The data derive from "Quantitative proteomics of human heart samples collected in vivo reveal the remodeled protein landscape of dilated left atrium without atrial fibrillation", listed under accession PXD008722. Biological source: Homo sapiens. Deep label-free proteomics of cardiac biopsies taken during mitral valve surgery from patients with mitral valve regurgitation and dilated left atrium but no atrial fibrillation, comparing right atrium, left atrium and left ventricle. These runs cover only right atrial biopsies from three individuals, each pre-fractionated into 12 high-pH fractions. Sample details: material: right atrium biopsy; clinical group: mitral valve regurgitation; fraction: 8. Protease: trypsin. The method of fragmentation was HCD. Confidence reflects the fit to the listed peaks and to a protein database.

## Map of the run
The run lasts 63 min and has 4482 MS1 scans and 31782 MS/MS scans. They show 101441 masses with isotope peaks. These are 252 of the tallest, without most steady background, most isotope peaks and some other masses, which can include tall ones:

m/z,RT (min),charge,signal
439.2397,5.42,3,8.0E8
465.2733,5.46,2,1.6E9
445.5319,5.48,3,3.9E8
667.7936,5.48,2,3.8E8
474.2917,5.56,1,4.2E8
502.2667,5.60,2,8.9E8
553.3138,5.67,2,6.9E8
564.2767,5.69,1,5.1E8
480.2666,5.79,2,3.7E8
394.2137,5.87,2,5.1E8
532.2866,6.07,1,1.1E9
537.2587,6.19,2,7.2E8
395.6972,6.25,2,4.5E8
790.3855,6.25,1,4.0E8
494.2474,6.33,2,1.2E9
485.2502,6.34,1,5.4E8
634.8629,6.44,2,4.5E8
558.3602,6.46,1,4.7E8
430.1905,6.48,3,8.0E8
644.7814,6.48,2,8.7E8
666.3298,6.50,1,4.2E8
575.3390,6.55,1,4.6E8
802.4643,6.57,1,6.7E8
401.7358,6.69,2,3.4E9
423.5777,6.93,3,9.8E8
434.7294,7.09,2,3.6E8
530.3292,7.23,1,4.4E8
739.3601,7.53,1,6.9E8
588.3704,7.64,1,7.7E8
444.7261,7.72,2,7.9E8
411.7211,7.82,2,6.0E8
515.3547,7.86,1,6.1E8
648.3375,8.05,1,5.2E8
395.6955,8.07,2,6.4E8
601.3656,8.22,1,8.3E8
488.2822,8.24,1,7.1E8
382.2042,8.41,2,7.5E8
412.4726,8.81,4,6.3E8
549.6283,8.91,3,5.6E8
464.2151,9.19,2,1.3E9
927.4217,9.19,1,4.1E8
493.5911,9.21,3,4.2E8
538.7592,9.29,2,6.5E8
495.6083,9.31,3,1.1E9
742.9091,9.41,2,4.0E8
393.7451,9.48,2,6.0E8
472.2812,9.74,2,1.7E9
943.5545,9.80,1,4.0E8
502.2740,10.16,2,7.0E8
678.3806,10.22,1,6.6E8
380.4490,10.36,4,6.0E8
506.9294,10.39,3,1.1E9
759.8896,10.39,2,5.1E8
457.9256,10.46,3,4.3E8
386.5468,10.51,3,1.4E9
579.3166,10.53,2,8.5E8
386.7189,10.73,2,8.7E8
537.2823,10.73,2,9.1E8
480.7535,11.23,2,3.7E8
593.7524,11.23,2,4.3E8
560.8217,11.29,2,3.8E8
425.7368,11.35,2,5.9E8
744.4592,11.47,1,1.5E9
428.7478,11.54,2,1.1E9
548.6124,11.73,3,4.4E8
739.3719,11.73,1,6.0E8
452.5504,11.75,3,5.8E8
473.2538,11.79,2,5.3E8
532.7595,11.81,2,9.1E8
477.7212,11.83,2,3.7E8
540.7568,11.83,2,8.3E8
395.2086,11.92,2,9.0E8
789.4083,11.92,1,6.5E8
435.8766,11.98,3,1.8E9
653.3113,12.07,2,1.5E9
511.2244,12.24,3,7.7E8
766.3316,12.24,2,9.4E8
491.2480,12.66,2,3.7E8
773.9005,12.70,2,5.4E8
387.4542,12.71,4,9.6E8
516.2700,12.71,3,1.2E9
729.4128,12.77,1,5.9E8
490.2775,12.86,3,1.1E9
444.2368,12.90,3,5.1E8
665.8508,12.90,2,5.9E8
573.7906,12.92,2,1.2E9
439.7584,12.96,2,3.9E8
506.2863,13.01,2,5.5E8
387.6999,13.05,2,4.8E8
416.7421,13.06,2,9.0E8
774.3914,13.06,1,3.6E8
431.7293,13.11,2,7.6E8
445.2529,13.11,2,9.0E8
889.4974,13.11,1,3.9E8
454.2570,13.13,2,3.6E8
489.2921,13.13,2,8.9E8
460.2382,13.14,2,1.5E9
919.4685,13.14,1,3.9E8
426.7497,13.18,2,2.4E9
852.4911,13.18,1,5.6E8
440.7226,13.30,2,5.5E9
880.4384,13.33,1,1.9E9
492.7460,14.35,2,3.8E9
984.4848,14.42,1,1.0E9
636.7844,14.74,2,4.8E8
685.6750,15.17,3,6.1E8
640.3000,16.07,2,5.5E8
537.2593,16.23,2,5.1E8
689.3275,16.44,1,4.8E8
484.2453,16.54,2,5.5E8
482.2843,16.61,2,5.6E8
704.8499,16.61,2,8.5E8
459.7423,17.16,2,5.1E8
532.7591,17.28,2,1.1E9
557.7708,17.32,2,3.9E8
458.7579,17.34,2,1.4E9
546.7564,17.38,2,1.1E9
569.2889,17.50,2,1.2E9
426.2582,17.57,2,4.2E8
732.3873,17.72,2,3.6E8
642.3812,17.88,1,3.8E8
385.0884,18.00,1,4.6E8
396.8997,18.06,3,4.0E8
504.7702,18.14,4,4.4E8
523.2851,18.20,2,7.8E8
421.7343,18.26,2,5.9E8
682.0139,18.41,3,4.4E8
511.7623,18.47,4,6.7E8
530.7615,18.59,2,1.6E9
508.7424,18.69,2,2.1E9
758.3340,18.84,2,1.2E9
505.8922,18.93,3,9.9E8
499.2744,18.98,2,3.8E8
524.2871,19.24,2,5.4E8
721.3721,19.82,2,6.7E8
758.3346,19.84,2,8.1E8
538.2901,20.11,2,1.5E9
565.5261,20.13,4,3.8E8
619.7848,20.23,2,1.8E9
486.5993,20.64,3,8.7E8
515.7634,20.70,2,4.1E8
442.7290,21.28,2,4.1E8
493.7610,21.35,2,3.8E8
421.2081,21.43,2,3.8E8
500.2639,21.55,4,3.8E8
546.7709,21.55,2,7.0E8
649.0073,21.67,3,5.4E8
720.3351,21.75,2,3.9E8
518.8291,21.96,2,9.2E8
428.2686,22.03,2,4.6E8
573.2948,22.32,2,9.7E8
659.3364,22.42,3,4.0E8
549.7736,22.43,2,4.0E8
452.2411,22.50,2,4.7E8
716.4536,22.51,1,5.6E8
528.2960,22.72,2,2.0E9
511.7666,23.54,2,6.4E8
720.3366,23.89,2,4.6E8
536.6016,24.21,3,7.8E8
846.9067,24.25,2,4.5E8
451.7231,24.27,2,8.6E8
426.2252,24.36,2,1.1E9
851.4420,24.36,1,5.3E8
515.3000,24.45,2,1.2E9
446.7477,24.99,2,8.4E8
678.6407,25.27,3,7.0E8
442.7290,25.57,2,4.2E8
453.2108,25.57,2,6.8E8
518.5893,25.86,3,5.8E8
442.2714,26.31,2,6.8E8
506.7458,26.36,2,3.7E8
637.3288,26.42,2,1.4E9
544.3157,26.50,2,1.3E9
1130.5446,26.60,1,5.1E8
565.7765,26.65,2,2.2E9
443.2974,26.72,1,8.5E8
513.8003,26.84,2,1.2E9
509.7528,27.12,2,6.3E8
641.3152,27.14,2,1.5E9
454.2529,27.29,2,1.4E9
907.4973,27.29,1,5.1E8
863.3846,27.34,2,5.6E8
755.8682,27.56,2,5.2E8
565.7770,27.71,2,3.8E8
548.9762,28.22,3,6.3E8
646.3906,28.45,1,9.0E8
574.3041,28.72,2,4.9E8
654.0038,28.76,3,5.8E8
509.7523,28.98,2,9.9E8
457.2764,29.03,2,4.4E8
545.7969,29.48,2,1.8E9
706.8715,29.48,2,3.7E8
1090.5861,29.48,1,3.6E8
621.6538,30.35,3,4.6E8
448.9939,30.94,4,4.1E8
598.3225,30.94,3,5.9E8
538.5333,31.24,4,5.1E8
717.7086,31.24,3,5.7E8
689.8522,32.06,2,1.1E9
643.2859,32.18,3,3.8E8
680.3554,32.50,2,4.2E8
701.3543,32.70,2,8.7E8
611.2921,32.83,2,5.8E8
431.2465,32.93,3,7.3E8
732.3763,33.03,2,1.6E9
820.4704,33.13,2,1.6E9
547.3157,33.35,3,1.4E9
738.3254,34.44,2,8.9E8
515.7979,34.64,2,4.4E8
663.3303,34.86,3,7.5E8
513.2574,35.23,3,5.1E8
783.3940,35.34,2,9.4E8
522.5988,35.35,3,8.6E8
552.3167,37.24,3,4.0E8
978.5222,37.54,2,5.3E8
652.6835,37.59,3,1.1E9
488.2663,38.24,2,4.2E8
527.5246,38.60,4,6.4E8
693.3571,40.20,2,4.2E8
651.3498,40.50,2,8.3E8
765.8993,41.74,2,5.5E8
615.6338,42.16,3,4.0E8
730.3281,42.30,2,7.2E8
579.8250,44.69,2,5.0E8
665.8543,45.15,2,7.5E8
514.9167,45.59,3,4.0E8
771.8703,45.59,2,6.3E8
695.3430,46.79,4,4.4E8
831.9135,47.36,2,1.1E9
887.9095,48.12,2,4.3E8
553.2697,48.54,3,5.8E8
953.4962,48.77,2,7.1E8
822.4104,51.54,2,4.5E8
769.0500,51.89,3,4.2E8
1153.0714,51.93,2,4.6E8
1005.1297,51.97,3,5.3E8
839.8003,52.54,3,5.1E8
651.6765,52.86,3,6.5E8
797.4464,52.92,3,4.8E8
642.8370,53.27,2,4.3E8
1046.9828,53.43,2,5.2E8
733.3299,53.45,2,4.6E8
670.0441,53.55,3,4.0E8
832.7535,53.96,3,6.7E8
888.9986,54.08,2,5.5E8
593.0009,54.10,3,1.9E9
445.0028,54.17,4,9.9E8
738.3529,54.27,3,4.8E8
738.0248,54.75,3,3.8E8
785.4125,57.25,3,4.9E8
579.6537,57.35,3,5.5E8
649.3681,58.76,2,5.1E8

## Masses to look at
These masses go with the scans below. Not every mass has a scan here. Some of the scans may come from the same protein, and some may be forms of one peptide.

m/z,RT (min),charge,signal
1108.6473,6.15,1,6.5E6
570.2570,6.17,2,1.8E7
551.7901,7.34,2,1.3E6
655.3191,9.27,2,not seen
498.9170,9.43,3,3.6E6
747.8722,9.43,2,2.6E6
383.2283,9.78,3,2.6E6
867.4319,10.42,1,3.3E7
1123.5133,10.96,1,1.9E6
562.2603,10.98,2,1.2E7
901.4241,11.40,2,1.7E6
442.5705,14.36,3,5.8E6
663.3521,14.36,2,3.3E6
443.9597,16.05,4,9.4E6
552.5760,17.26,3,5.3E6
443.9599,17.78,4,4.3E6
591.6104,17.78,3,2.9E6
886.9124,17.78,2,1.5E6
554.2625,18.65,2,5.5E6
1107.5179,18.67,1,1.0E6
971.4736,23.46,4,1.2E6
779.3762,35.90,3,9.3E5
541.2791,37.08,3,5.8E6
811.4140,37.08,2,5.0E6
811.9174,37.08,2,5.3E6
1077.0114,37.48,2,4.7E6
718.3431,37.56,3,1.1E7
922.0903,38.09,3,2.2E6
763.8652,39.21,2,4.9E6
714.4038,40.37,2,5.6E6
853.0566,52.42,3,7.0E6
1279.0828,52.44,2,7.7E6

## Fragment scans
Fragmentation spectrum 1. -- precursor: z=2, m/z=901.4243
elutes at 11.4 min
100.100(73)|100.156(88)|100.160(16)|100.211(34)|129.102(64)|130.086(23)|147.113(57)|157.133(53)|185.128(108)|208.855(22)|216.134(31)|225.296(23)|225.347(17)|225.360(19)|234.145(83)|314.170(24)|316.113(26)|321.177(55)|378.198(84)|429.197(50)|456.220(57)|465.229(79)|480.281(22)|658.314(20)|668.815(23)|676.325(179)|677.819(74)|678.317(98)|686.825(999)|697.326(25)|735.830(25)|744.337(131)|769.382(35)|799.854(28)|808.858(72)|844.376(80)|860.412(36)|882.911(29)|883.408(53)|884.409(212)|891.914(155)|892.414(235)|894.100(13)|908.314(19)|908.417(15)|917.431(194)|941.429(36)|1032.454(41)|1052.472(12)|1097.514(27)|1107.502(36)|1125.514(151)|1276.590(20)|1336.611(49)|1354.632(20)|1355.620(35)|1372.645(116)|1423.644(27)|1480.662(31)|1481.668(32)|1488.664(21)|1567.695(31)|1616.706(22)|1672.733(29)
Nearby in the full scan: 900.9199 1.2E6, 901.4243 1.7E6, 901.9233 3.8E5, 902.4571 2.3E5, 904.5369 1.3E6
Likeliest peptide: IAEDPSRDGPSPNSGSSK picked at isotope +1 (prob. 99%)
Ion assignments:
147.113  y1+
234.145  y2+
321.177  y3+
378.198  y4+
465.229  y5+
676.325  y7+
860.412  y9+
917.431  y10+
1032.454  y11+
1372.645  y14+
686.825  y14++
744.337  y15++
1616.706  y16+
808.858  y16++
844.376  y17++
185.128  b2+
314.170  b3+
429.197  b4+
769.382  b7+
884.409  b8+
941.429  b9+
1125.514  b11+
1336.611  b13+
668.815  b13++
1423.644  b14+
1480.662  b15+
1567.695  b16+
129.102  y1-H2O+
130.086  y1-NH3+
216.134  y2-H2O+
658.314  y7-H2O+
1354.632  y14-H2O+
1355.620  y14-NH3+
677.819  y14-H2O++
678.317  y14-NH3++
735.830  y15-NH3++
799.854  y16-H2O++
1107.502  b11-H2O+
157.133  a2+
1097.514  a11+
891.914  precursor-H2O++
892.414  precursor-NH3++
316.113  AED internal
456.220  DPSR internal
1481.668  b15+ 13C

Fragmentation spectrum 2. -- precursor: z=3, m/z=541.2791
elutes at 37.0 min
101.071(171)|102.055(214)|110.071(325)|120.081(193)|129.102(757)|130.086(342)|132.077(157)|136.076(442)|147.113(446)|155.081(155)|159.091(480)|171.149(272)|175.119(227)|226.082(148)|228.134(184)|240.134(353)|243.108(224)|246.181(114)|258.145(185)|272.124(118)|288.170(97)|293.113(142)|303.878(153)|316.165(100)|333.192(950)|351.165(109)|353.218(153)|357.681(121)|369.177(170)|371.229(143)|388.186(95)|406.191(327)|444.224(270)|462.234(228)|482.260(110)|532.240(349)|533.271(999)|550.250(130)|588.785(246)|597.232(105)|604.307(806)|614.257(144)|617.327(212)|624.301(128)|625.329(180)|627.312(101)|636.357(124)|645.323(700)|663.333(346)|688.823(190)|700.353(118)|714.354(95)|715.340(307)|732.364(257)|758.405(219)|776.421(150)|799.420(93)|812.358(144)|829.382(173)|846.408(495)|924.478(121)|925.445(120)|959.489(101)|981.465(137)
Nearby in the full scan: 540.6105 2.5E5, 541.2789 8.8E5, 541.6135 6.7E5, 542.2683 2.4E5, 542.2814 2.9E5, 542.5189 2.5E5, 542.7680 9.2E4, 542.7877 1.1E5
Likeliest peptide: EKEYLLNQAAEWK (prob. 99%)
Ion assignments:
147.113  y1+
333.192  y2+
462.234  y3+
533.271  y4+
604.307  y5+
732.364  y6+
846.408  y7+
959.489  y8+
258.145  b2+
550.250  b4+
663.333  b5+
776.421  b6+
645.323  b11++
129.102  y1-H2O+
130.086  y1-NH3+
316.165  y2-NH3+
444.224  y3-H2O+
714.354  y6-H2O+
715.340  y6-NH3+
357.681  y6-H2O++
829.382  y7-NH3+
240.134  b2-H2O+
369.177  b3-H2O+
532.240  b4-H2O+
758.405  b6-H2O+
102.055  a1+
228.134  LN internal
243.108  NQ internal
272.124  AAE internal
293.113  EY internal
101.071  immonium Q
136.076  immonium Y
159.091  immonium W

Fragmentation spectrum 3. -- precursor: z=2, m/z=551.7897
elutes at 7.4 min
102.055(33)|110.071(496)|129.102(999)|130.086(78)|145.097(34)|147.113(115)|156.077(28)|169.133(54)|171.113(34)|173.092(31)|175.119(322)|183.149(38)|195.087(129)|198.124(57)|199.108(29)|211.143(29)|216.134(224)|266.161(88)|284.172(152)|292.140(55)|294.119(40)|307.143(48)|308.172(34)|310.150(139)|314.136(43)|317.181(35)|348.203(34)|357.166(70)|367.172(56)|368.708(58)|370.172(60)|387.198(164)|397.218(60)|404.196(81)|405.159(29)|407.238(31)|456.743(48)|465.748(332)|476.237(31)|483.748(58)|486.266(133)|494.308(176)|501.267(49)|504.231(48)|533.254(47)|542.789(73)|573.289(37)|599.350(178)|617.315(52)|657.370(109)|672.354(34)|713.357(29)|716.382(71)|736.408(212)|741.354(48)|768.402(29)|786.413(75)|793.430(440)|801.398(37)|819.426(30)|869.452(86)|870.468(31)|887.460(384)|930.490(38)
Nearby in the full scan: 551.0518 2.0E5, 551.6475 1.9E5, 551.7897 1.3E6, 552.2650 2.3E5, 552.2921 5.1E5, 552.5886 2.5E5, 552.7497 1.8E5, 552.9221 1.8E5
Likeliest peptide: TAHGHLVPDR (prob. 99%)
Ion assignments:
175.119  y1+
387.198  y3+
486.266  y4+
599.350  y5+
736.408  y6+
368.708  y6++
793.430  y7+
397.218  y7++
930.490  y8+
465.748  y8++
501.267  y9++
173.092  b2+
310.150  b3+
367.172  b4+
504.231  b5+
617.315  b6+
716.382  b7+
370.172  y3-NH3+
456.743  y8-H2O++
292.140  b3-H2O+
145.097  a2+
476.237  a5+
542.789  precursor-H2O++
195.087  HG internal
308.172  GHL internal
407.238  GHLV internal
110.071  immonium H

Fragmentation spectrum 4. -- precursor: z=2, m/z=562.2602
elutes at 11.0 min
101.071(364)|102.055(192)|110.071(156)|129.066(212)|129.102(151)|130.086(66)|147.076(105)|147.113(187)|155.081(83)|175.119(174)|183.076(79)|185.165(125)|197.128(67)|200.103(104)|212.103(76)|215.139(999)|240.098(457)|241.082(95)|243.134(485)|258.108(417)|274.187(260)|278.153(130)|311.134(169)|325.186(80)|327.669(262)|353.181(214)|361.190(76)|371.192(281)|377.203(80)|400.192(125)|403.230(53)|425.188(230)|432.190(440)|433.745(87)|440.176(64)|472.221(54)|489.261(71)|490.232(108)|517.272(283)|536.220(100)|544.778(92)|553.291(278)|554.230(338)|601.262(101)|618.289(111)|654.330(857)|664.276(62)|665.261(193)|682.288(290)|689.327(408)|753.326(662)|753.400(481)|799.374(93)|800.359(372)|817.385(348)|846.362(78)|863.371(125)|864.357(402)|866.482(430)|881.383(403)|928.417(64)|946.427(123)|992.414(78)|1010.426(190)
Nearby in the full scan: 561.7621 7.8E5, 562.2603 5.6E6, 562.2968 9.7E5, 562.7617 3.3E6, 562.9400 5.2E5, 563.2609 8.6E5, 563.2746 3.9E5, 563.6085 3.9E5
Likeliest peptide: LEQAQEM[+15.9949]MK (prob. 95%)
Ion assignments:
147.113  y1+
278.153  y2+
425.188  y3+
554.230  y4+
682.288  y5+
753.326  y6+
881.383  y7+
1010.426  y8+
243.134  b2+
371.192  b3+
846.362  b7+
129.102  y1-H2O+
130.086  y1-NH3+
361.190  y3-CH4SO+
490.232  y4-CH4SO+
536.220  y4-H2O+
618.289  y5-CH4SO+
664.276  y5-H2O+
665.261  y5-NH3+
689.327  y6-CH4SO+
817.385  y7-CH4SO+
863.371  y7-H2O+
864.357  y7-NH3+
432.190  y7-H2O++
946.427  y8-CH4SO+
992.414  y8-H2O+
353.181  b3-H2O+
215.139  a2+
200.103  QA internal
240.098  EQ-H2O internal
258.108  EQ internal
101.071  immonium Q
102.055  immonium E

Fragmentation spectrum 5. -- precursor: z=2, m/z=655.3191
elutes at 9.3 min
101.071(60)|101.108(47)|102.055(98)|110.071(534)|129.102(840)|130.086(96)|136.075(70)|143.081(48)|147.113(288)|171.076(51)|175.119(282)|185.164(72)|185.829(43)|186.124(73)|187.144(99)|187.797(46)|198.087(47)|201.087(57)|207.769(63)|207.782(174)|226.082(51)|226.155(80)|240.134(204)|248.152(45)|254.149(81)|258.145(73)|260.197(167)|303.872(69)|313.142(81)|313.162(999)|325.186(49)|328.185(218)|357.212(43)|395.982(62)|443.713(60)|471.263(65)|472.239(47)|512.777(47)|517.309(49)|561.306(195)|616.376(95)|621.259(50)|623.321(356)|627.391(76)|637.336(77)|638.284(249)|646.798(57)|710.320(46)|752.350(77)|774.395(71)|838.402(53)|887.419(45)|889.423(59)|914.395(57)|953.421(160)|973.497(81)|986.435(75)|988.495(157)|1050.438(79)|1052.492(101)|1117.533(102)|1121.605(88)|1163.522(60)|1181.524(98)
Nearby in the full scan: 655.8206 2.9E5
Likeliest peptide: KEVDGM[+15.9949]GTSEIK (prob. 99%)
Ion assignments:
147.113  y1+
260.197  y2+
838.402  y8+
953.421  y9+
1052.492  y10+
1181.524  y11+
258.145  b2+
357.212  b3+
472.239  b4+
1050.438  b10+
1163.522  b11+
129.102  y1-H2O+
130.086  y1-NH3+
774.395  y8-CH4SO+
889.423  y9-CH4SO+
988.495  y10-CH4SO+
1117.533  y11-CH4SO+
240.134  b2-H2O+
986.435  b10-CH4SO+
101.108  a1+
623.321  precursor-CH4SO++
646.798  precursor-NH3++
102.055  immonium E

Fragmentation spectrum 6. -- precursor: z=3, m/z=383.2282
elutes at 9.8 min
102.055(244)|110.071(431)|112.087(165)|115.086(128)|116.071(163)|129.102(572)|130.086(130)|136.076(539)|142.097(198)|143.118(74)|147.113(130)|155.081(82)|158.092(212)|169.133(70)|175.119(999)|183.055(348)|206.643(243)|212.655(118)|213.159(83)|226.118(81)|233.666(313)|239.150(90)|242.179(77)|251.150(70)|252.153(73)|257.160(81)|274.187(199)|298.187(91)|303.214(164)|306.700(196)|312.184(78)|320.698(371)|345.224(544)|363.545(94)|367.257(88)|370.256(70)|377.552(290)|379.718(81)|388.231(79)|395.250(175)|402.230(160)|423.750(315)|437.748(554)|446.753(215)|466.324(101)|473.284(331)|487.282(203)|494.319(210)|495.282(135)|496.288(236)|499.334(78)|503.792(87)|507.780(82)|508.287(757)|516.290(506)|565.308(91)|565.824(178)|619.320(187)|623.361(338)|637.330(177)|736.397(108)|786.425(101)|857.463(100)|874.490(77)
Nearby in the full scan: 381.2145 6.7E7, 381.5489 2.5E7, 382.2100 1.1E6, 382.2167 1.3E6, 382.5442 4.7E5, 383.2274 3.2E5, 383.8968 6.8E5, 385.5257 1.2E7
Likeliest peptide: VRRVEYAVR (prob. 99%)
Ion assignments:
175.119  y1+
274.187  y2+
345.224  y3+
508.287  y4+
637.330  y5+
736.397  y6+
446.753  y7++
206.643  b3++
320.698  b5++
402.230  b6++
874.490  b7+
437.748  b7++
487.282  b8++
158.092  y1-NH3+
257.160  y2-NH3+
619.320  y5-H2O+
516.290  y8-NH3++
239.150  b2-NH3+
395.250  b3-NH3+
494.319  b4-NH3+
623.361  b5-NH3+
312.184  b5-NH3++
786.425  b6-NH3+
857.463  b7-NH3+
377.552  precursor-NH3+++
102.055  immonium E
112.087  immonium R-NH3
136.076  immonium Y

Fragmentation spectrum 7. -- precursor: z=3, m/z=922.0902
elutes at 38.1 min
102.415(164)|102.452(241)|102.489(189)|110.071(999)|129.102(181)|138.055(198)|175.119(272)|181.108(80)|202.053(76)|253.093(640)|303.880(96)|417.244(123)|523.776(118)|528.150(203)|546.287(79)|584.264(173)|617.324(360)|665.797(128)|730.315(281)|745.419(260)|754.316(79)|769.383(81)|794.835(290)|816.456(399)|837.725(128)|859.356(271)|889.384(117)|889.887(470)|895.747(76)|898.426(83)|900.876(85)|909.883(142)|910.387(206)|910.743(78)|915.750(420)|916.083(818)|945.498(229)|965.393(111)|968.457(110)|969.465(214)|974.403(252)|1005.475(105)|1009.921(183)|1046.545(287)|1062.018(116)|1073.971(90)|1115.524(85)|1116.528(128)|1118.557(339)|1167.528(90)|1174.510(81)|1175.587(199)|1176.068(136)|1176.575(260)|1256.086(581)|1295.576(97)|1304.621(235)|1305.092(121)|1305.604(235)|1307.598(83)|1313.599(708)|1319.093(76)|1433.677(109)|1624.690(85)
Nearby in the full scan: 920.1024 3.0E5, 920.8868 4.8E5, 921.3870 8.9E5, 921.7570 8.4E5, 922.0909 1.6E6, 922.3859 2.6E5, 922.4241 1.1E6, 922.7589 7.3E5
Likeliest peptide: unidentified

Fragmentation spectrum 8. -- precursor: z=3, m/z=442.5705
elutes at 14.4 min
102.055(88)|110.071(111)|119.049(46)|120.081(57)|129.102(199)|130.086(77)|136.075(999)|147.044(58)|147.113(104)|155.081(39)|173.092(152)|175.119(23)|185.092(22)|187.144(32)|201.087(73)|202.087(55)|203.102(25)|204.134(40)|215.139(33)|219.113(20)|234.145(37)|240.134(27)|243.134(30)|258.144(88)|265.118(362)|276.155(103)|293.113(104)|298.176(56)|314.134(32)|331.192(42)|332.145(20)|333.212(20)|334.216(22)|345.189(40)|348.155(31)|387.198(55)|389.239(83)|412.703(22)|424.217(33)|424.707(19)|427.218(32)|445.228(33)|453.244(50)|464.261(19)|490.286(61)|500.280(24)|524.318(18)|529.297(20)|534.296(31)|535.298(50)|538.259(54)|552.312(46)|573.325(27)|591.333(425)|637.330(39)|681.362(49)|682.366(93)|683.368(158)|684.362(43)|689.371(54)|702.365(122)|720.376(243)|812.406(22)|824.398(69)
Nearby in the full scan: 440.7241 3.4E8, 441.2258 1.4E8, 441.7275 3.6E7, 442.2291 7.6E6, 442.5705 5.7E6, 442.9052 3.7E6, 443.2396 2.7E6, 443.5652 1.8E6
Likeliest peptide: [-17.0265]-QNKVVHVNGYGK (prob. 99%)
Ion assignments:
147.113  y1+
204.134  y2+
424.217  y4+
538.259  y5+
637.330  y6+
453.244  b4+
552.312  b5+
689.371  b6+
345.189  b6++
129.102  y1-H2O+
130.086  y1-NH3+
524.318  a5+
110.071  immonium H
136.075  immonium Y

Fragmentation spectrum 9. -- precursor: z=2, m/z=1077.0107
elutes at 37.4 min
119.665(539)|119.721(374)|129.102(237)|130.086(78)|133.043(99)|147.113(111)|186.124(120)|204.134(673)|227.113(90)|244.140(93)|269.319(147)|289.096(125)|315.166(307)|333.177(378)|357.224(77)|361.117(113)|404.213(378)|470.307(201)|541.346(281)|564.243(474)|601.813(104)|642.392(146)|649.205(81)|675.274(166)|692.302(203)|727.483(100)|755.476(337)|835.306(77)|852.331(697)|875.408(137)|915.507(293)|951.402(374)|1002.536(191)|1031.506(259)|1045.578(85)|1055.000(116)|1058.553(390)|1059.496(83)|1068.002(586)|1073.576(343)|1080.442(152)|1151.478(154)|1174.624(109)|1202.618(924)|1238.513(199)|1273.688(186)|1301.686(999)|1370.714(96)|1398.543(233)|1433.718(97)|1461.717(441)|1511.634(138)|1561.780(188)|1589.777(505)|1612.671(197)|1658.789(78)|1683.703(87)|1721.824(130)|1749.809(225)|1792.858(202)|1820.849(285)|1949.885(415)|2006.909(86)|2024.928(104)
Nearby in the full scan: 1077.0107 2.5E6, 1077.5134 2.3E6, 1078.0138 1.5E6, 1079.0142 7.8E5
Likeliest peptide: SRLLATLC[+57.0215]SAEVC[+57.0215]QC[+57.0215]AEGK (prob. 99%)
Ion assignments:
147.113  y1+
204.134  y2+
333.177  y3+
404.213  y4+
564.243  y5+
692.302  y6+
852.331  y7+
951.402  y8+
1080.442  y9+
1151.478  y10+
1238.513  y11+
1398.543  y12+
1511.634  y13+
1612.671  y14+
1683.703  y15+
244.140  b2+
357.224  b3+
470.307  b4+
541.346  b5+
642.392  b6+
755.476  b7+
915.507  b8+
1002.536  b9+
1073.576  b10+
1202.618  b11+
601.813  b11++
1301.686  b12+
1461.717  b13+
1589.777  b14+
1749.809  b15+
875.408  b15++
1820.849  b16+
1949.885  b17+
2006.909  b18+
129.102  y1-H2O+
130.086  y1-NH3+
186.124  y2-H2O+
315.166  y3-H2O+
675.274  y6-NH3+
835.306  y7-NH3+
227.113  b2-NH3+
727.483  a7+
1045.578  a10+
1174.624  a11+
1273.688  a12+
1433.718  a13+
1561.780  a14+
1792.858  a16+
1068.002  precursor-H2O++
289.096  C[+57.0215]Q internal
361.117  C[+57.0215]AE internal
133.043  immonium C(cam)

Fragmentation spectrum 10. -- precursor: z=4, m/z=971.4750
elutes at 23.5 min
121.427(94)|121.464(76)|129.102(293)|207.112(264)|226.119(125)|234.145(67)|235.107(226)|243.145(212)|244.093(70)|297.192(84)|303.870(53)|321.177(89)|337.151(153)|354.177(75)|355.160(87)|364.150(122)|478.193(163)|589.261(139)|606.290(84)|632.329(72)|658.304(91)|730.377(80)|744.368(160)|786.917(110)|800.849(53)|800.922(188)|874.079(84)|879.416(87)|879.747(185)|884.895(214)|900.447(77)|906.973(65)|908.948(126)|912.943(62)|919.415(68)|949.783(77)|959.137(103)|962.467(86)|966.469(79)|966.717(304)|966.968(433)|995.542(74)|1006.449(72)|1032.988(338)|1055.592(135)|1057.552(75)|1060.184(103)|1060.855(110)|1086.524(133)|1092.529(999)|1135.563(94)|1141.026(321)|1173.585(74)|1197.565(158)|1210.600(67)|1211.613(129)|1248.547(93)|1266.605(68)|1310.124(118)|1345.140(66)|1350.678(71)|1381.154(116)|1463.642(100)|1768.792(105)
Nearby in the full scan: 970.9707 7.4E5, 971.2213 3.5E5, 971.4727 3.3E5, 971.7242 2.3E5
Likeliest peptide: unassigned

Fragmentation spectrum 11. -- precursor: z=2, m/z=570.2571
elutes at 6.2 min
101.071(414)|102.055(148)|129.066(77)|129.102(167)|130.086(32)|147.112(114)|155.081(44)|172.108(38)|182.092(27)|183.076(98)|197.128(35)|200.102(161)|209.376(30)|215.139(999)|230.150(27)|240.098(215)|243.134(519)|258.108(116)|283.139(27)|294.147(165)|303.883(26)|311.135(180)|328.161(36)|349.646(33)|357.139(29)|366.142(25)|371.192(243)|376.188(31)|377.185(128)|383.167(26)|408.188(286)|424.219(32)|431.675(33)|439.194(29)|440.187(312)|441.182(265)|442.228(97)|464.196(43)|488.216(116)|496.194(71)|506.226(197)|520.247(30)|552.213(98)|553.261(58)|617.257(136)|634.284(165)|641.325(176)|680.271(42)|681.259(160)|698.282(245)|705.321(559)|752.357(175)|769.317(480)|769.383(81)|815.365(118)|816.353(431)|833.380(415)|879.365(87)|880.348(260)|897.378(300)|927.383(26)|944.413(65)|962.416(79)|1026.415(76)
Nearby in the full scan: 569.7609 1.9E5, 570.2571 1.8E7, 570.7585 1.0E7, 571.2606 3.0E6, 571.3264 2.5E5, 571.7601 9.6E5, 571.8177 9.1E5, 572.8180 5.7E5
Against scan 4, this peptide measures about 15.99 Da heavier. The peaks in common include scan 4's b2+, b3+ and y1+. Moved by the same mass: scan 4's y2+ to 294.147, y3+ to 441.182, y5+ to 698.282, y6+ to 769.317, y7+ to 897.378.
Likeliest peptide: LEQAQEM[+15.9949]M[+15.9949]K (prob. 99%)
Ion assignments:
147.112  y1+
294.147  y2+
441.182  y3+
698.282  y5+
349.646  y5++
769.317  y6+
897.378  y7+
1026.415  y8+
243.134  b2+
371.192  b3+
442.228  b4+
129.102  y1-H2O+
130.086  y1-NH3+
230.150  y2-CH4SO+
377.185  y3-CH4SO+
506.226  y4-CH4SO+
552.213  y4-H2O+
634.284  y5-CH4SO+
680.271  y5-H2O+
681.259  y5-NH3+
705.321  y6-CH4SO+
833.380  y7-CH4SO+
879.365  y7-H2O+
880.348  y7-NH3+
440.187  y7-H2O++
962.416  y8-CH4SO+
424.219  b4-H2O+
553.261  b5-NH3+
215.139  a2+
172.108  QA-CO internal
200.102  QA internal
240.098  EQ-H2O internal
258.108  EQ internal
328.161  QAQ internal
101.071  immonium Q
102.055  immonium E

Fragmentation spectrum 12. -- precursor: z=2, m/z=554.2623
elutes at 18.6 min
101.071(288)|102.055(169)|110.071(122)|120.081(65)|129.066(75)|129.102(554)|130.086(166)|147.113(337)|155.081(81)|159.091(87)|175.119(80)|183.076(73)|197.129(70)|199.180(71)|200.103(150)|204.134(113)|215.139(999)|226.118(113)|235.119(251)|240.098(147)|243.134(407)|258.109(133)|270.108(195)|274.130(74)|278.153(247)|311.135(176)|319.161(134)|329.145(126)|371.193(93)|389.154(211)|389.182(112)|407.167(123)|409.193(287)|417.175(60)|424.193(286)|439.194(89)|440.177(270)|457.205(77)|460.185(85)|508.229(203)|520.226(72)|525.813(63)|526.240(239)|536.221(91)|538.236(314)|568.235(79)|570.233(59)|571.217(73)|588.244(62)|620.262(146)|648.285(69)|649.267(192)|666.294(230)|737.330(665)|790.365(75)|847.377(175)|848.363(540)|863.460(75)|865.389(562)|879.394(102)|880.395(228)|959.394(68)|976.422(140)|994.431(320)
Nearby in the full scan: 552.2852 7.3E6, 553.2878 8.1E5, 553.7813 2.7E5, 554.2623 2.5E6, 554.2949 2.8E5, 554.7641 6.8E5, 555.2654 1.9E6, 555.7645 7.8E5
Compared with scan 4, this peptide measures about 16.00 Da lighter. Recurring here: that scan's b2+, b3+, y1+ and y2+. Shifted by that mass: scan 4's y3+ to 409.193, y4+ to 538.236, y5+ to 666.294, y6+ to 737.330, y7+ to 865.389.
Likeliest peptide: LEQAQEMMK (prob. 99%)
Ion assignments:
147.113  y1+
278.153  y2+
409.193  y3+
538.236  y4+
666.294  y5+
737.330  y6+
865.389  y7+
994.431  y8+
243.134  b2+
371.193  b3+
129.102  y1-H2O+
130.086  y1-NH3+
520.226  y4-H2O+
648.285  y5-H2O+
649.267  y5-NH3+
847.377  y7-H2O+
848.363  y7-NH3+
424.193  y7-H2O++
976.422  y8-H2O+
215.139  a2+
200.103  QA internal
240.098  EQ-H2O internal
258.109  EQ internal
311.135  EQA-H2O internal
329.145  EQA internal
457.205  EQAQ internal
460.185  AQEM internal
101.071  immonium Q
102.055  immonium E

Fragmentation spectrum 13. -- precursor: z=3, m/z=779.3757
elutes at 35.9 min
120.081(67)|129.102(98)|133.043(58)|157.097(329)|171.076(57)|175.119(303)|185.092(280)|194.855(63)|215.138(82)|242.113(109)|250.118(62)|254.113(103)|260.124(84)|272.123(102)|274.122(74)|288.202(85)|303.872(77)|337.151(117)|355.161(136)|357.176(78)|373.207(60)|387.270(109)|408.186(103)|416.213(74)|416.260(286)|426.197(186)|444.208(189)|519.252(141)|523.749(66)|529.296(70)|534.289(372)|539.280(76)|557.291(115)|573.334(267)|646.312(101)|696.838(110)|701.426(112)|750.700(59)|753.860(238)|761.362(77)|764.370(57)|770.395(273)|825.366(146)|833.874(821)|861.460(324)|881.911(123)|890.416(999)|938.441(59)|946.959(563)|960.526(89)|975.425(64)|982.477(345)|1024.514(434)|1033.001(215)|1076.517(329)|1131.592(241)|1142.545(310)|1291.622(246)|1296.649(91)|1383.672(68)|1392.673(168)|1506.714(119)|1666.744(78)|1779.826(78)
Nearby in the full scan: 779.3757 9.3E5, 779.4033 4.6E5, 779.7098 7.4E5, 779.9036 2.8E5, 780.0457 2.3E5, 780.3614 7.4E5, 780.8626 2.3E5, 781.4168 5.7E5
Likeliest peptide: SPSTAILC[+57.0215]NTC[+57.0215]GNVC[+57.0215]KGEVLR (prob. 99%)
Ion assignments:
175.119  y1+
288.202  y2+
387.270  y3+
573.334  y5+
701.426  y6+
861.460  y7+
960.526  y8+
1131.592  y10+
1291.622  y11+
646.312  y11++
1392.673  y12+
696.838  y12++
1506.714  y13+
753.860  y13++
1666.744  y14+
833.874  y14++
1779.826  y15+
890.416  y15++
946.959  y16++
982.477  y17++
1033.001  y18++
1076.517  y19++
185.092  b2+
272.123  b3+
444.208  b5+
557.291  b6+
975.425  b18++
825.366  y14-NH3++
881.911  y15-NH3++
938.441  y16-NH3++
254.113  b3-H2O+
355.161  b4-H2O+
426.197  b5-H2O+
539.280  b6-H2O+
157.097  a2+
416.213  a5+
529.296  a6+
242.113  STA-H2O internal
260.124  STA internal
274.122  LC[+57.0215] internal
357.176  PSTA internal
373.207  STAI internal
133.043  immonium C(cam)

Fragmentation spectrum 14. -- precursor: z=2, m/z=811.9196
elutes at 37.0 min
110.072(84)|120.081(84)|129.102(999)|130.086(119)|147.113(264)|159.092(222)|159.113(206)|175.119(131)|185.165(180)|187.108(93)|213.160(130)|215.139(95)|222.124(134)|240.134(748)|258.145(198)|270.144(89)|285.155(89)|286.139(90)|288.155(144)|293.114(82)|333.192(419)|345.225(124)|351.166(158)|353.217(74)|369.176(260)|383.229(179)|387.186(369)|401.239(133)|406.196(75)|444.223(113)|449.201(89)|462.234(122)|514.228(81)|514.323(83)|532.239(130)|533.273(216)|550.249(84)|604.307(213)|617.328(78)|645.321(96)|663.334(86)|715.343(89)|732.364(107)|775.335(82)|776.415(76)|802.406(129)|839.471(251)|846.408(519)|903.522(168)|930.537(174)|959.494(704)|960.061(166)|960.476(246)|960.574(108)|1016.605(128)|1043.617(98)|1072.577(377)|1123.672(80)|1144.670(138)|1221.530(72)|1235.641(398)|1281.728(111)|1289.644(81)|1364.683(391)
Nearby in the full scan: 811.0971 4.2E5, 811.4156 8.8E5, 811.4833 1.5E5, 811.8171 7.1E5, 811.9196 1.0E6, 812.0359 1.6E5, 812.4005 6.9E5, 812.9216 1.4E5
Likeliest peptide: EKEYLLNQAAEWK picked at isotope +1 (prob. 99%)
Ion assignments:
147.113  y1+
333.192  y2+
462.234  y3+
533.273  y4+
604.307  y5+
732.364  y6+
846.408  y7+
959.494  y8+
1072.577  y9+
1235.641  y10+
1364.683  y11+
258.145  b2+
387.186  b3+
550.249  b4+
663.334  b5+
776.415  b6+
1289.644  b11+
645.321  b11++
129.102  y1-H2O+
130.086  y1-NH3+
444.223  y3-H2O+
715.343  y6-NH3+
240.134  b2-H2O+
369.176  b3-H2O+
532.239  b4-H2O+
802.406  precursor-H2O++
293.114  EY internal
406.196  EYL internal
159.092  immonium W

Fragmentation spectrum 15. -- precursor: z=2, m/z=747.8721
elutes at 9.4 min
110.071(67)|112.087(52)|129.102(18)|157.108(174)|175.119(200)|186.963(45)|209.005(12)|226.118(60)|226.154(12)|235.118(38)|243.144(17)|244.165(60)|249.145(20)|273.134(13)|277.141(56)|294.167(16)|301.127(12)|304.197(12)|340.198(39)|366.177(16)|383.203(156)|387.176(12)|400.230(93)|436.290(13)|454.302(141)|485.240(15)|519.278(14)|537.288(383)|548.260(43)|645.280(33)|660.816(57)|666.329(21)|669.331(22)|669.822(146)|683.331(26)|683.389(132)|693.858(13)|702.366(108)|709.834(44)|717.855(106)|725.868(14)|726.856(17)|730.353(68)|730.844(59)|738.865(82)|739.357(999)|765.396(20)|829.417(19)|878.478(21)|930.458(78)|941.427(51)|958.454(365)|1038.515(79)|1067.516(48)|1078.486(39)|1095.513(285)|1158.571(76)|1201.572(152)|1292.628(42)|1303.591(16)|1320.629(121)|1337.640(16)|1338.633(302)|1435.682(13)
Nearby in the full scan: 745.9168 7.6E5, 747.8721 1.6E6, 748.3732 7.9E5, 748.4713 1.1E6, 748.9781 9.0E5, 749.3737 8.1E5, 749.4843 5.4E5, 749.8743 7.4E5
Likeliest peptide: RHYC[+57.0215]LVEHPQR (prob. 99%)
Ion assignments:
175.119  y1+
400.230  y3+
537.288  y4+
666.329  y5+
765.396  y6+
383.203  y6++
878.478  y7+
1038.515  y8+
1201.572  y9+
1338.633  y10+
669.822  y10++
294.167  b2+
829.417  b6+
958.454  b7+
1095.513  b8+
548.260  b8++
1320.629  b10+
660.816  b10++
157.108  y1-H2O+
519.278  y4-H2O+
277.141  b2-NH3+
941.427  b7-NH3+
1078.486  b8-NH3+
1303.591  b10-NH3+
930.458  a7+
1067.516  a8+
1292.628  a10+
738.865  precursor-H2O++
739.357  precursor-NH3++
226.118  PQ internal
235.118  HP internal
273.134  HY-CO internal
301.127  HY internal
366.177  VEH internal
110.071  immonium H
112.087  immonium R-NH3

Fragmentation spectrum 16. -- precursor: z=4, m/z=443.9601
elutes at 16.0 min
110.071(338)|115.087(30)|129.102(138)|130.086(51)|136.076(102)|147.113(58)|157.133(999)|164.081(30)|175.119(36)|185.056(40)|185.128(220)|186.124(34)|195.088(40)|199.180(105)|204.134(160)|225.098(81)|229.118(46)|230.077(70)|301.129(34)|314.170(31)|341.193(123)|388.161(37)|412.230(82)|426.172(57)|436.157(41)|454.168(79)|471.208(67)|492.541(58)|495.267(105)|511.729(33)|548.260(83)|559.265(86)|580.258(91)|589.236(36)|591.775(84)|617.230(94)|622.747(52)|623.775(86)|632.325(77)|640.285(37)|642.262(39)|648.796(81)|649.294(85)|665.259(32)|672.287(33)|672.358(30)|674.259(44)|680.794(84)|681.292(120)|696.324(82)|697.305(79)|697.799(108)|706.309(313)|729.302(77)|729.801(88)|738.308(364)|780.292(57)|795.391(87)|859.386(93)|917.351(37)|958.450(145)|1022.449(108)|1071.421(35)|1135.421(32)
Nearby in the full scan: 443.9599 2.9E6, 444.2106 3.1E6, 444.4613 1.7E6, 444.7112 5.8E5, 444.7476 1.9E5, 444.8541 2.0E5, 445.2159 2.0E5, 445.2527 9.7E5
Likeliest peptide: ALLNN[+0.9840]SHYYHM[+15.9949]AHGK (prob. 50%); else ALLN[+0.9840]NSHYYHM[+15.9949]AHGK (prob. 50%)
Same sequence; the site is what is uncertain.
Ion assignments (best match):
147.113  y1+
204.134  y2+
341.193  y3+
412.230  y4+
559.265  y5+
696.324  y6+
859.386  y7+
1022.449  y8+
511.729  y8++
580.258  y9++
623.775  y10++
738.308  y12++
492.541  y12+++
185.128  b2+
129.102  y1-H2O+
130.086  y1-NH3+
186.124  y2-H2O+
495.267  y5-CH4SO+
632.325  y6-CH4SO+
795.391  y7-CH4SO+
958.450  y8-CH4SO+
548.260  y9-CH4SO++
591.775  y10-CH4SO++
706.309  y12-CH4SO++
729.302  y12-H2O++
729.801  y12-NH3++
157.133  a2+
195.088  HG internal
225.098  SH internal
230.077  NN[+0.9840] internal
301.129  HY internal
388.161  SHY internal
454.168  NN[+0.9840]SH internal
110.071  immonium H
136.076  immonium Y

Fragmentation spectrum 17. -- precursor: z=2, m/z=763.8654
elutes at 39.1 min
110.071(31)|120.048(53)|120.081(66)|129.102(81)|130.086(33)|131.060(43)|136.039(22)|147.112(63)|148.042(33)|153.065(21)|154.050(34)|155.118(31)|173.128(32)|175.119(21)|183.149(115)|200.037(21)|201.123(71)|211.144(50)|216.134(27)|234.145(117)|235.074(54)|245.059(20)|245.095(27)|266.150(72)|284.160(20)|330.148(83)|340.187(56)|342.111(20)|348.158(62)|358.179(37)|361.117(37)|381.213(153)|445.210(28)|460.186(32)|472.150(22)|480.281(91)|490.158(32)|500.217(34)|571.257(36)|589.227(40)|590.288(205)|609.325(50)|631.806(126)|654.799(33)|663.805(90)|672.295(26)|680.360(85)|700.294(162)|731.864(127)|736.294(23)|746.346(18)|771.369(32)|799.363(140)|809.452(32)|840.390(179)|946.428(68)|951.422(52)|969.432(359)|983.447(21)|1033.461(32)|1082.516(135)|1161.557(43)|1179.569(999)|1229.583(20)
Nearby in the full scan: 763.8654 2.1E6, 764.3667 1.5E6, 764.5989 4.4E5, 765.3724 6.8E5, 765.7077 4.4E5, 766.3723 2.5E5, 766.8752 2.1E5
Likeliest peptide: LSM[+15.9949]PIEC[+57.0215]AEVFSK (prob. 99%)
Ion assignments:
147.112  y1+
234.145  y2+
381.213  y3+
480.281  y4+
609.325  y5+
680.360  y6+
840.390  y7+
969.432  y8+
1082.516  y9+
1179.569  y10+
590.288  y10++
663.805  y11++
201.123  b2+
348.158  b3+
445.210  b4+
129.102  y1-H2O+
130.086  y1-NH3+
216.134  y2-H2O+
951.422  y8-H2O+
1161.557  y10-H2O+
631.806  y11-CH4SO++
654.799  y11-H2O++
284.160  b3-CH4SO+
330.148  b3-H2O+
983.447  b9-CH4SO+
1229.583  b11-CH4SO+
173.128  a2+
731.864  precursor-CH4SO++
183.149  PI-CO internal
211.144  PI internal
235.074  SM[+15.9949] internal
245.095  M[+15.9949]P internal
340.187  PIE internal
358.179  M[+15.9949]PI internal
361.117  EC[+57.0215]A internal
460.186  C[+57.0215]AEV internal
490.158  EC[+57.0215]AE internal
500.217  PIEC[+57.0215] internal
571.257  PIEC[+57.0215]A internal
700.294  PIEC[+57.0215]AE internal
120.081  immonium F

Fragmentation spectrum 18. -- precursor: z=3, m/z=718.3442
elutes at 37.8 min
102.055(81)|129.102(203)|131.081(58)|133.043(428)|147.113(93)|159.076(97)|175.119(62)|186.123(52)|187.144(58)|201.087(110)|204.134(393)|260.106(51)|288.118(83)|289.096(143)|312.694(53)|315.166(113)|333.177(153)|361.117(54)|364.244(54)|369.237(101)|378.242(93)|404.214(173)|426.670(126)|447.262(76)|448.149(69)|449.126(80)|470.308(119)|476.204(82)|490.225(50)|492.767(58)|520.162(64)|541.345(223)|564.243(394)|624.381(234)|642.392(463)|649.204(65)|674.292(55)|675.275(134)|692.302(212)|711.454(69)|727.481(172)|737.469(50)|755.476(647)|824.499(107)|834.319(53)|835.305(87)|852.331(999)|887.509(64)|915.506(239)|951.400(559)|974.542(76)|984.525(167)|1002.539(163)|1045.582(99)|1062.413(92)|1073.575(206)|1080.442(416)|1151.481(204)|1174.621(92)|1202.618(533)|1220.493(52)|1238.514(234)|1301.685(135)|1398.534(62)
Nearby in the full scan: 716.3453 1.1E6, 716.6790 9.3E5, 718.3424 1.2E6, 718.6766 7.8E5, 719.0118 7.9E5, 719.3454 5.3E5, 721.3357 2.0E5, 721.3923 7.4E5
Same neutral mass as scan 9, at another charge and at about the same time. The peaks in common include that scan's y5+, y6+, y7+, y8+, y9+, y10+, y11+ and y12+.
Likeliest peptide: SRLLATLC[+57.0215]SAEVC[+57.0215]QC[+57.0215]AEGK (prob. 99%)
Ion assignments:
147.113  y1+
204.134  y2+
333.177  y3+
404.214  y4+
564.243  y5+
692.302  y6+
852.331  y7+
426.670  y7++
951.400  y8+
476.204  y8++
1080.442  y9+
1151.481  y10+
1238.514  y11+
1398.534  y12+
470.308  b4+
541.345  b5+
642.392  b6+
755.476  b7+
378.242  b7++
915.506  b8+
1002.539  b9+
1073.575  b10+
1202.618  b11+
1301.685  b12+
129.102  y1-H2O+
186.123  y2-H2O+
315.166  y3-H2O+
674.292  y6-H2O+
675.275  y6-NH3+
834.319  y7-H2O+
835.305  y7-NH3+
1220.493  y11-H2O+
624.381  b6-H2O+
312.694  b6-H2O++
737.469  b7-H2O+
369.237  b7-H2O++
984.525  b9-H2O+
492.767  b9-H2O++
727.481  a7+
887.509  a8+
974.542  a9+
1045.582  a10+
1174.621  a11+
131.081  SA-CO internal
159.076  SA internal
201.087  AE internal
260.106  VC[+57.0215] internal
288.118  SAE internal
289.096  C[+57.0215]Q internal
361.117  C[+57.0215]AE internal
448.149  C[+57.0215]SAE internal
449.126  C[+57.0215]QC[+57.0215] internal
520.162  C[+57.0215]QC[+57.0215]A internal
102.055  immonium E
133.043  immonium C(cam)

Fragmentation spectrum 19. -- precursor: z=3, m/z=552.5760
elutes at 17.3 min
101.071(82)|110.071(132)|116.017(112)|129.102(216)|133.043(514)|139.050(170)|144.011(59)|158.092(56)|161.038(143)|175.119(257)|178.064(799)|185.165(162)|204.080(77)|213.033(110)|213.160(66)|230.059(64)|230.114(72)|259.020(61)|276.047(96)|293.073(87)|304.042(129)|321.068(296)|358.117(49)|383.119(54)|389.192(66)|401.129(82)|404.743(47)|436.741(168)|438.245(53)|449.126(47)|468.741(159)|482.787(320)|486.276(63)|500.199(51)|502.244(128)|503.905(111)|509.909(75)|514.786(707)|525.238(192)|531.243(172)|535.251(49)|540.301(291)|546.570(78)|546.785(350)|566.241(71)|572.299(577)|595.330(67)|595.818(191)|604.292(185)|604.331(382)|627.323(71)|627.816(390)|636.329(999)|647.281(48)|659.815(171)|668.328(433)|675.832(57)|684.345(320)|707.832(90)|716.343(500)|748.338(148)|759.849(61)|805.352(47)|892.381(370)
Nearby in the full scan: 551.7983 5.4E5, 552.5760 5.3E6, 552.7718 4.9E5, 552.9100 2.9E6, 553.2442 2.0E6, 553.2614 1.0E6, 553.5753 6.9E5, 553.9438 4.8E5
Likeliest peptide: C[+57.0215]C[+57.0215]QDGVTRLPM[+15.9949]M[+15.9949]R (prob. 99%)
Ion assignments:
175.119  y1+
566.241  y4+
468.741  y7++
546.785  y9++
604.292  y10++
668.328  y11++
748.338  y12++
321.068  b2+
449.126  b3+
158.092  y1-NH3+
502.244  y4-CH4SO+
436.741  y7-CH4SO++
514.786  y9-CH4SO++
572.299  y10-CH4SO++
636.329  y11-CH4SO++
659.815  y11-NH3++
716.343  y12-CH4SO++
133.043  a1+
293.073  a2+
531.243  precursor-CH4SO+++
546.570  precursor-H2O+++
101.071  immonium Q

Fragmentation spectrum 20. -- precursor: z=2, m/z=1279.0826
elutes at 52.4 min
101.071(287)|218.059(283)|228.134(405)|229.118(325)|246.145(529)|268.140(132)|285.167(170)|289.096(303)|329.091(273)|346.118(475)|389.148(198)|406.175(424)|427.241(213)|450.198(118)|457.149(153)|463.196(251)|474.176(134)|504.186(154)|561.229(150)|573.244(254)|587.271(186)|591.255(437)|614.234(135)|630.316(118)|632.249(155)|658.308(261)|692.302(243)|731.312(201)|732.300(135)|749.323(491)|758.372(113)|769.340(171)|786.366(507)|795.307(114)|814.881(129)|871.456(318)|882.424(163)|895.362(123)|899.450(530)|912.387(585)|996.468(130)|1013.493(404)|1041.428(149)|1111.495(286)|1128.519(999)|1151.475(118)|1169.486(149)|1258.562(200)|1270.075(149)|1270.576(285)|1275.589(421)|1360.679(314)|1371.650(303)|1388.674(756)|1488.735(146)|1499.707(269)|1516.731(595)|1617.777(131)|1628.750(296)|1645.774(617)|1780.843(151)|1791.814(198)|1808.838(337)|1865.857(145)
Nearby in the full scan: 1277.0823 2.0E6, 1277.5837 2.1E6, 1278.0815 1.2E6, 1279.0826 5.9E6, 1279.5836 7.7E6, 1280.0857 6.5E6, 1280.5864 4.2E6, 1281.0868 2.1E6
Likeliest peptide: QRAAC[+57.0215]AQLNDFLQEYGTQGC[+57.0215]QV (prob. 99%)
Ion assignments:
246.145  y2+
406.175  y3+
463.196  y4+
591.255  y5+
692.302  y6+
749.323  y7+
912.387  y8+
1041.428  y9+
1169.486  y10+
285.167  b2+
427.241  b4+
587.271  b5+
658.308  b6+
786.366  b7+
899.450  b8+
1013.493  b9+
1128.519  b10+
1275.589  b11+
1388.674  b12+
1516.731  b13+
1645.774  b14+
1808.838  b15+
1865.857  b16+
228.134  y2-H2O+
229.118  y2-NH3+
389.148  y3-NH3+
731.312  y7-H2O+
732.300  y7-NH3+
895.362  y8-NH3+
1151.475  y10-H2O+
268.140  b2-NH3+
769.340  b7-NH3+
882.424  b8-NH3+
996.468  b9-NH3+
1111.495  b10-NH3+
1258.562  b11-NH3+
1371.650  b12-NH3+
1499.707  b13-NH3+
1628.750  b14-NH3+
814.881  b14-NH3++
1791.814  b15-NH3+
101.071  a1+
630.316  a6+
758.372  a7+
871.456  a8+
1360.679  a12+
1488.735  a13+
1617.777  a14+
1780.843  a15+
1270.075  precursor-H2O++
1270.576  precursor-NH3++
218.059  GC[+57.0215] internal
289.096  C[+57.0215]Q internal
346.118  QGC[+57.0215] internal
450.198  YGTQ internal
474.176  QGC[+57.0215]Q internal

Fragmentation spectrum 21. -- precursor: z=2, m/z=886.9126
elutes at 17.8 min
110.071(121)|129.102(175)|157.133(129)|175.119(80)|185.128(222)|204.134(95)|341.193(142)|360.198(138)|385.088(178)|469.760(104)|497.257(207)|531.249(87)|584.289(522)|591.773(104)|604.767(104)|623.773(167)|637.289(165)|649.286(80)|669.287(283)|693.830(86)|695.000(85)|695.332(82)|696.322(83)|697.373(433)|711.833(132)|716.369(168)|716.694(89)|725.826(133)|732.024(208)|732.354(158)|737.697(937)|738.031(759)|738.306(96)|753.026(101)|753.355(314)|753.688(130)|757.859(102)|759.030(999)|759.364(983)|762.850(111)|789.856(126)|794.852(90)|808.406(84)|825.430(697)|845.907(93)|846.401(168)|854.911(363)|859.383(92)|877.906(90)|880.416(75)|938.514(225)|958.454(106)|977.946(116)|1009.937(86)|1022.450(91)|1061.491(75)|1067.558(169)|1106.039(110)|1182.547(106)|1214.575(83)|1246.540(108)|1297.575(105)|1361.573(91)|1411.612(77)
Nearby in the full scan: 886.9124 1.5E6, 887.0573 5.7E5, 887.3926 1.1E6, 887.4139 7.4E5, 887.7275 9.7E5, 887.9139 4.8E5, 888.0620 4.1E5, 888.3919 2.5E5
Likeliest peptide: ALLNN[+0.9840]SHYYHM[+15.9949]AHGK (prob. 85%)
Ion assignments:
204.134  y2+
341.193  y3+
696.322  y6+
859.383  y7+
1022.450  y8+
1246.540  y10+
623.773  y10++
738.306  y12++
794.852  y13++
185.128  b2+
129.102  y1-H2O+
958.454  y8-CH4SO+
1182.547  y10-CH4SO+
591.773  y10-CH4SO++
1297.575  y11-CH4SO+
1411.612  y12-CH4SO+
762.850  y13-CH4SO++
157.133  a2+
854.911  precursor-CH4SO++
877.906  precursor-H2O++
110.071  immonium H

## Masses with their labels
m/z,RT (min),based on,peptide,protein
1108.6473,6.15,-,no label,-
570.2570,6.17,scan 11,LEQAQEM[+15.9949]M[+15.9949]K,TXLNB
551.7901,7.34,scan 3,TAHGHLVPDR,RYR2
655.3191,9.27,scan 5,KEVDGM[+15.9949]GTSEIK,RYR2
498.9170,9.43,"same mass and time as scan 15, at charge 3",RHYC[+57.0215]LVEHPQR,RYR2
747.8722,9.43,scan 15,RHYC[+57.0215]LVEHPQR,RYR2
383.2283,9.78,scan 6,VRRVEYAVR,GPT
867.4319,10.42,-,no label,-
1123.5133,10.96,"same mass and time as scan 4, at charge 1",LEQAQEM[+15.9949]MK,TXLNB
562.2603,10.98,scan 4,LEQAQEM[+15.9949]MK,TXLNB
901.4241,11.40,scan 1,IAEDPSRDGPSPNSGSSK picked at isotope +1,RYR2
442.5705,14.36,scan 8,[-17.0265]-QNKVVHVNGYGK,DLD
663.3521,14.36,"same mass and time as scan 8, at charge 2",[-17.0265]-QNKVVHVNGYGK,DLD
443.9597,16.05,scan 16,ALLNN[+0.9840]SHYYHM[+15.9949]AHGK (site uncertain),DLD
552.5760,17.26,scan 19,C[+57.0215]C[+57.0215]QDGVTRLPM[+15.9949]M[+15.9949]R,C4A (or a close relative)
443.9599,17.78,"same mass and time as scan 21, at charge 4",ALLNN[+0.9840]SHYYHM[+15.9949]AHGK,DLD
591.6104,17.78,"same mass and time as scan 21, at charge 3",ALLNN[+0.9840]SHYYHM[+15.9949]AHGK,DLD
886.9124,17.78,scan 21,ALLNN[+0.9840]SHYYHM[+15.9949]AHGK,DLD
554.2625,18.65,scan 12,LEQAQEMMK,TXLNB
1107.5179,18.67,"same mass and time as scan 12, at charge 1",LEQAQEMMK,TXLNB
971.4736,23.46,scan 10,no label,-
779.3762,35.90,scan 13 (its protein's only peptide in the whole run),SPSTAILC[+57.0215]NTC[+57.0215]GNVC[+57.0215]KGEVLR,ABLIM2 (rests on one peptide)
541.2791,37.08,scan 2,EKEYLLNQAAEWK,TXLNB
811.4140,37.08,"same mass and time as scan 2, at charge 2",EKEYLLNQAAEWK,TXLNB
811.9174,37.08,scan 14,EKEYLLNQAAEWK picked at isotope +1,TXLNB
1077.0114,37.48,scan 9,SRLLATLC[+57.0215]SAEVC[+57.0215]QC[+57.0215]AEGK,C4A (or a close relative)
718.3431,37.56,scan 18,SRLLATLC[+57.0215]SAEVC[+57.0215]QC[+57.0215]AEGK,C4A (or a close relative)
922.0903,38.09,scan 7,no label,-
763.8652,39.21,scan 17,LSM[+15.9949]PIEC[+57.0215]AEVFSK,RYR2
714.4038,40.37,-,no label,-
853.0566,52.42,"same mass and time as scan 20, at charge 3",QRAAC[+57.0215]AQLNDFLQEYGTQGC[+57.0215]QV,C4A (or a close relative)
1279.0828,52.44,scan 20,QRAAC[+57.0215]AQLNDFLQEYGTQGC[+57.0215]QV,C4A (or a close relative)

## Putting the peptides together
- Scans 1, 3, 5, 15 and 17: 5 peptides of Ryanodine receptor 2 (RYR2, Q92736). These scans cover residues 344-355, 1304-1316, 1349-1358, 2353-2370 and 3571-3581 of its 4967 residues.
- Scans 2, 4, 11, 12 and 14: 2 peptides of Beta-taxilin (TXLNB, Q8N3L3). These scans cover residues 314-322 and 331-343 of its 684 residues.
- Scans 8, 16 and 21: 2 peptides of Dihydrolipoyl dehydrogenase, mitochondrial (DLD, P09622). These scans cover residues 90-104 and 144-155 of its 509 residues.
- Scans 9, 18, 19 and 20: 3 peptides of Complement C4-A (C4A, P0C0L4). These scans cover residues 702-714, 1576-1594 and 1723-1744 of its 1744 residues. Each could also come from a close relative.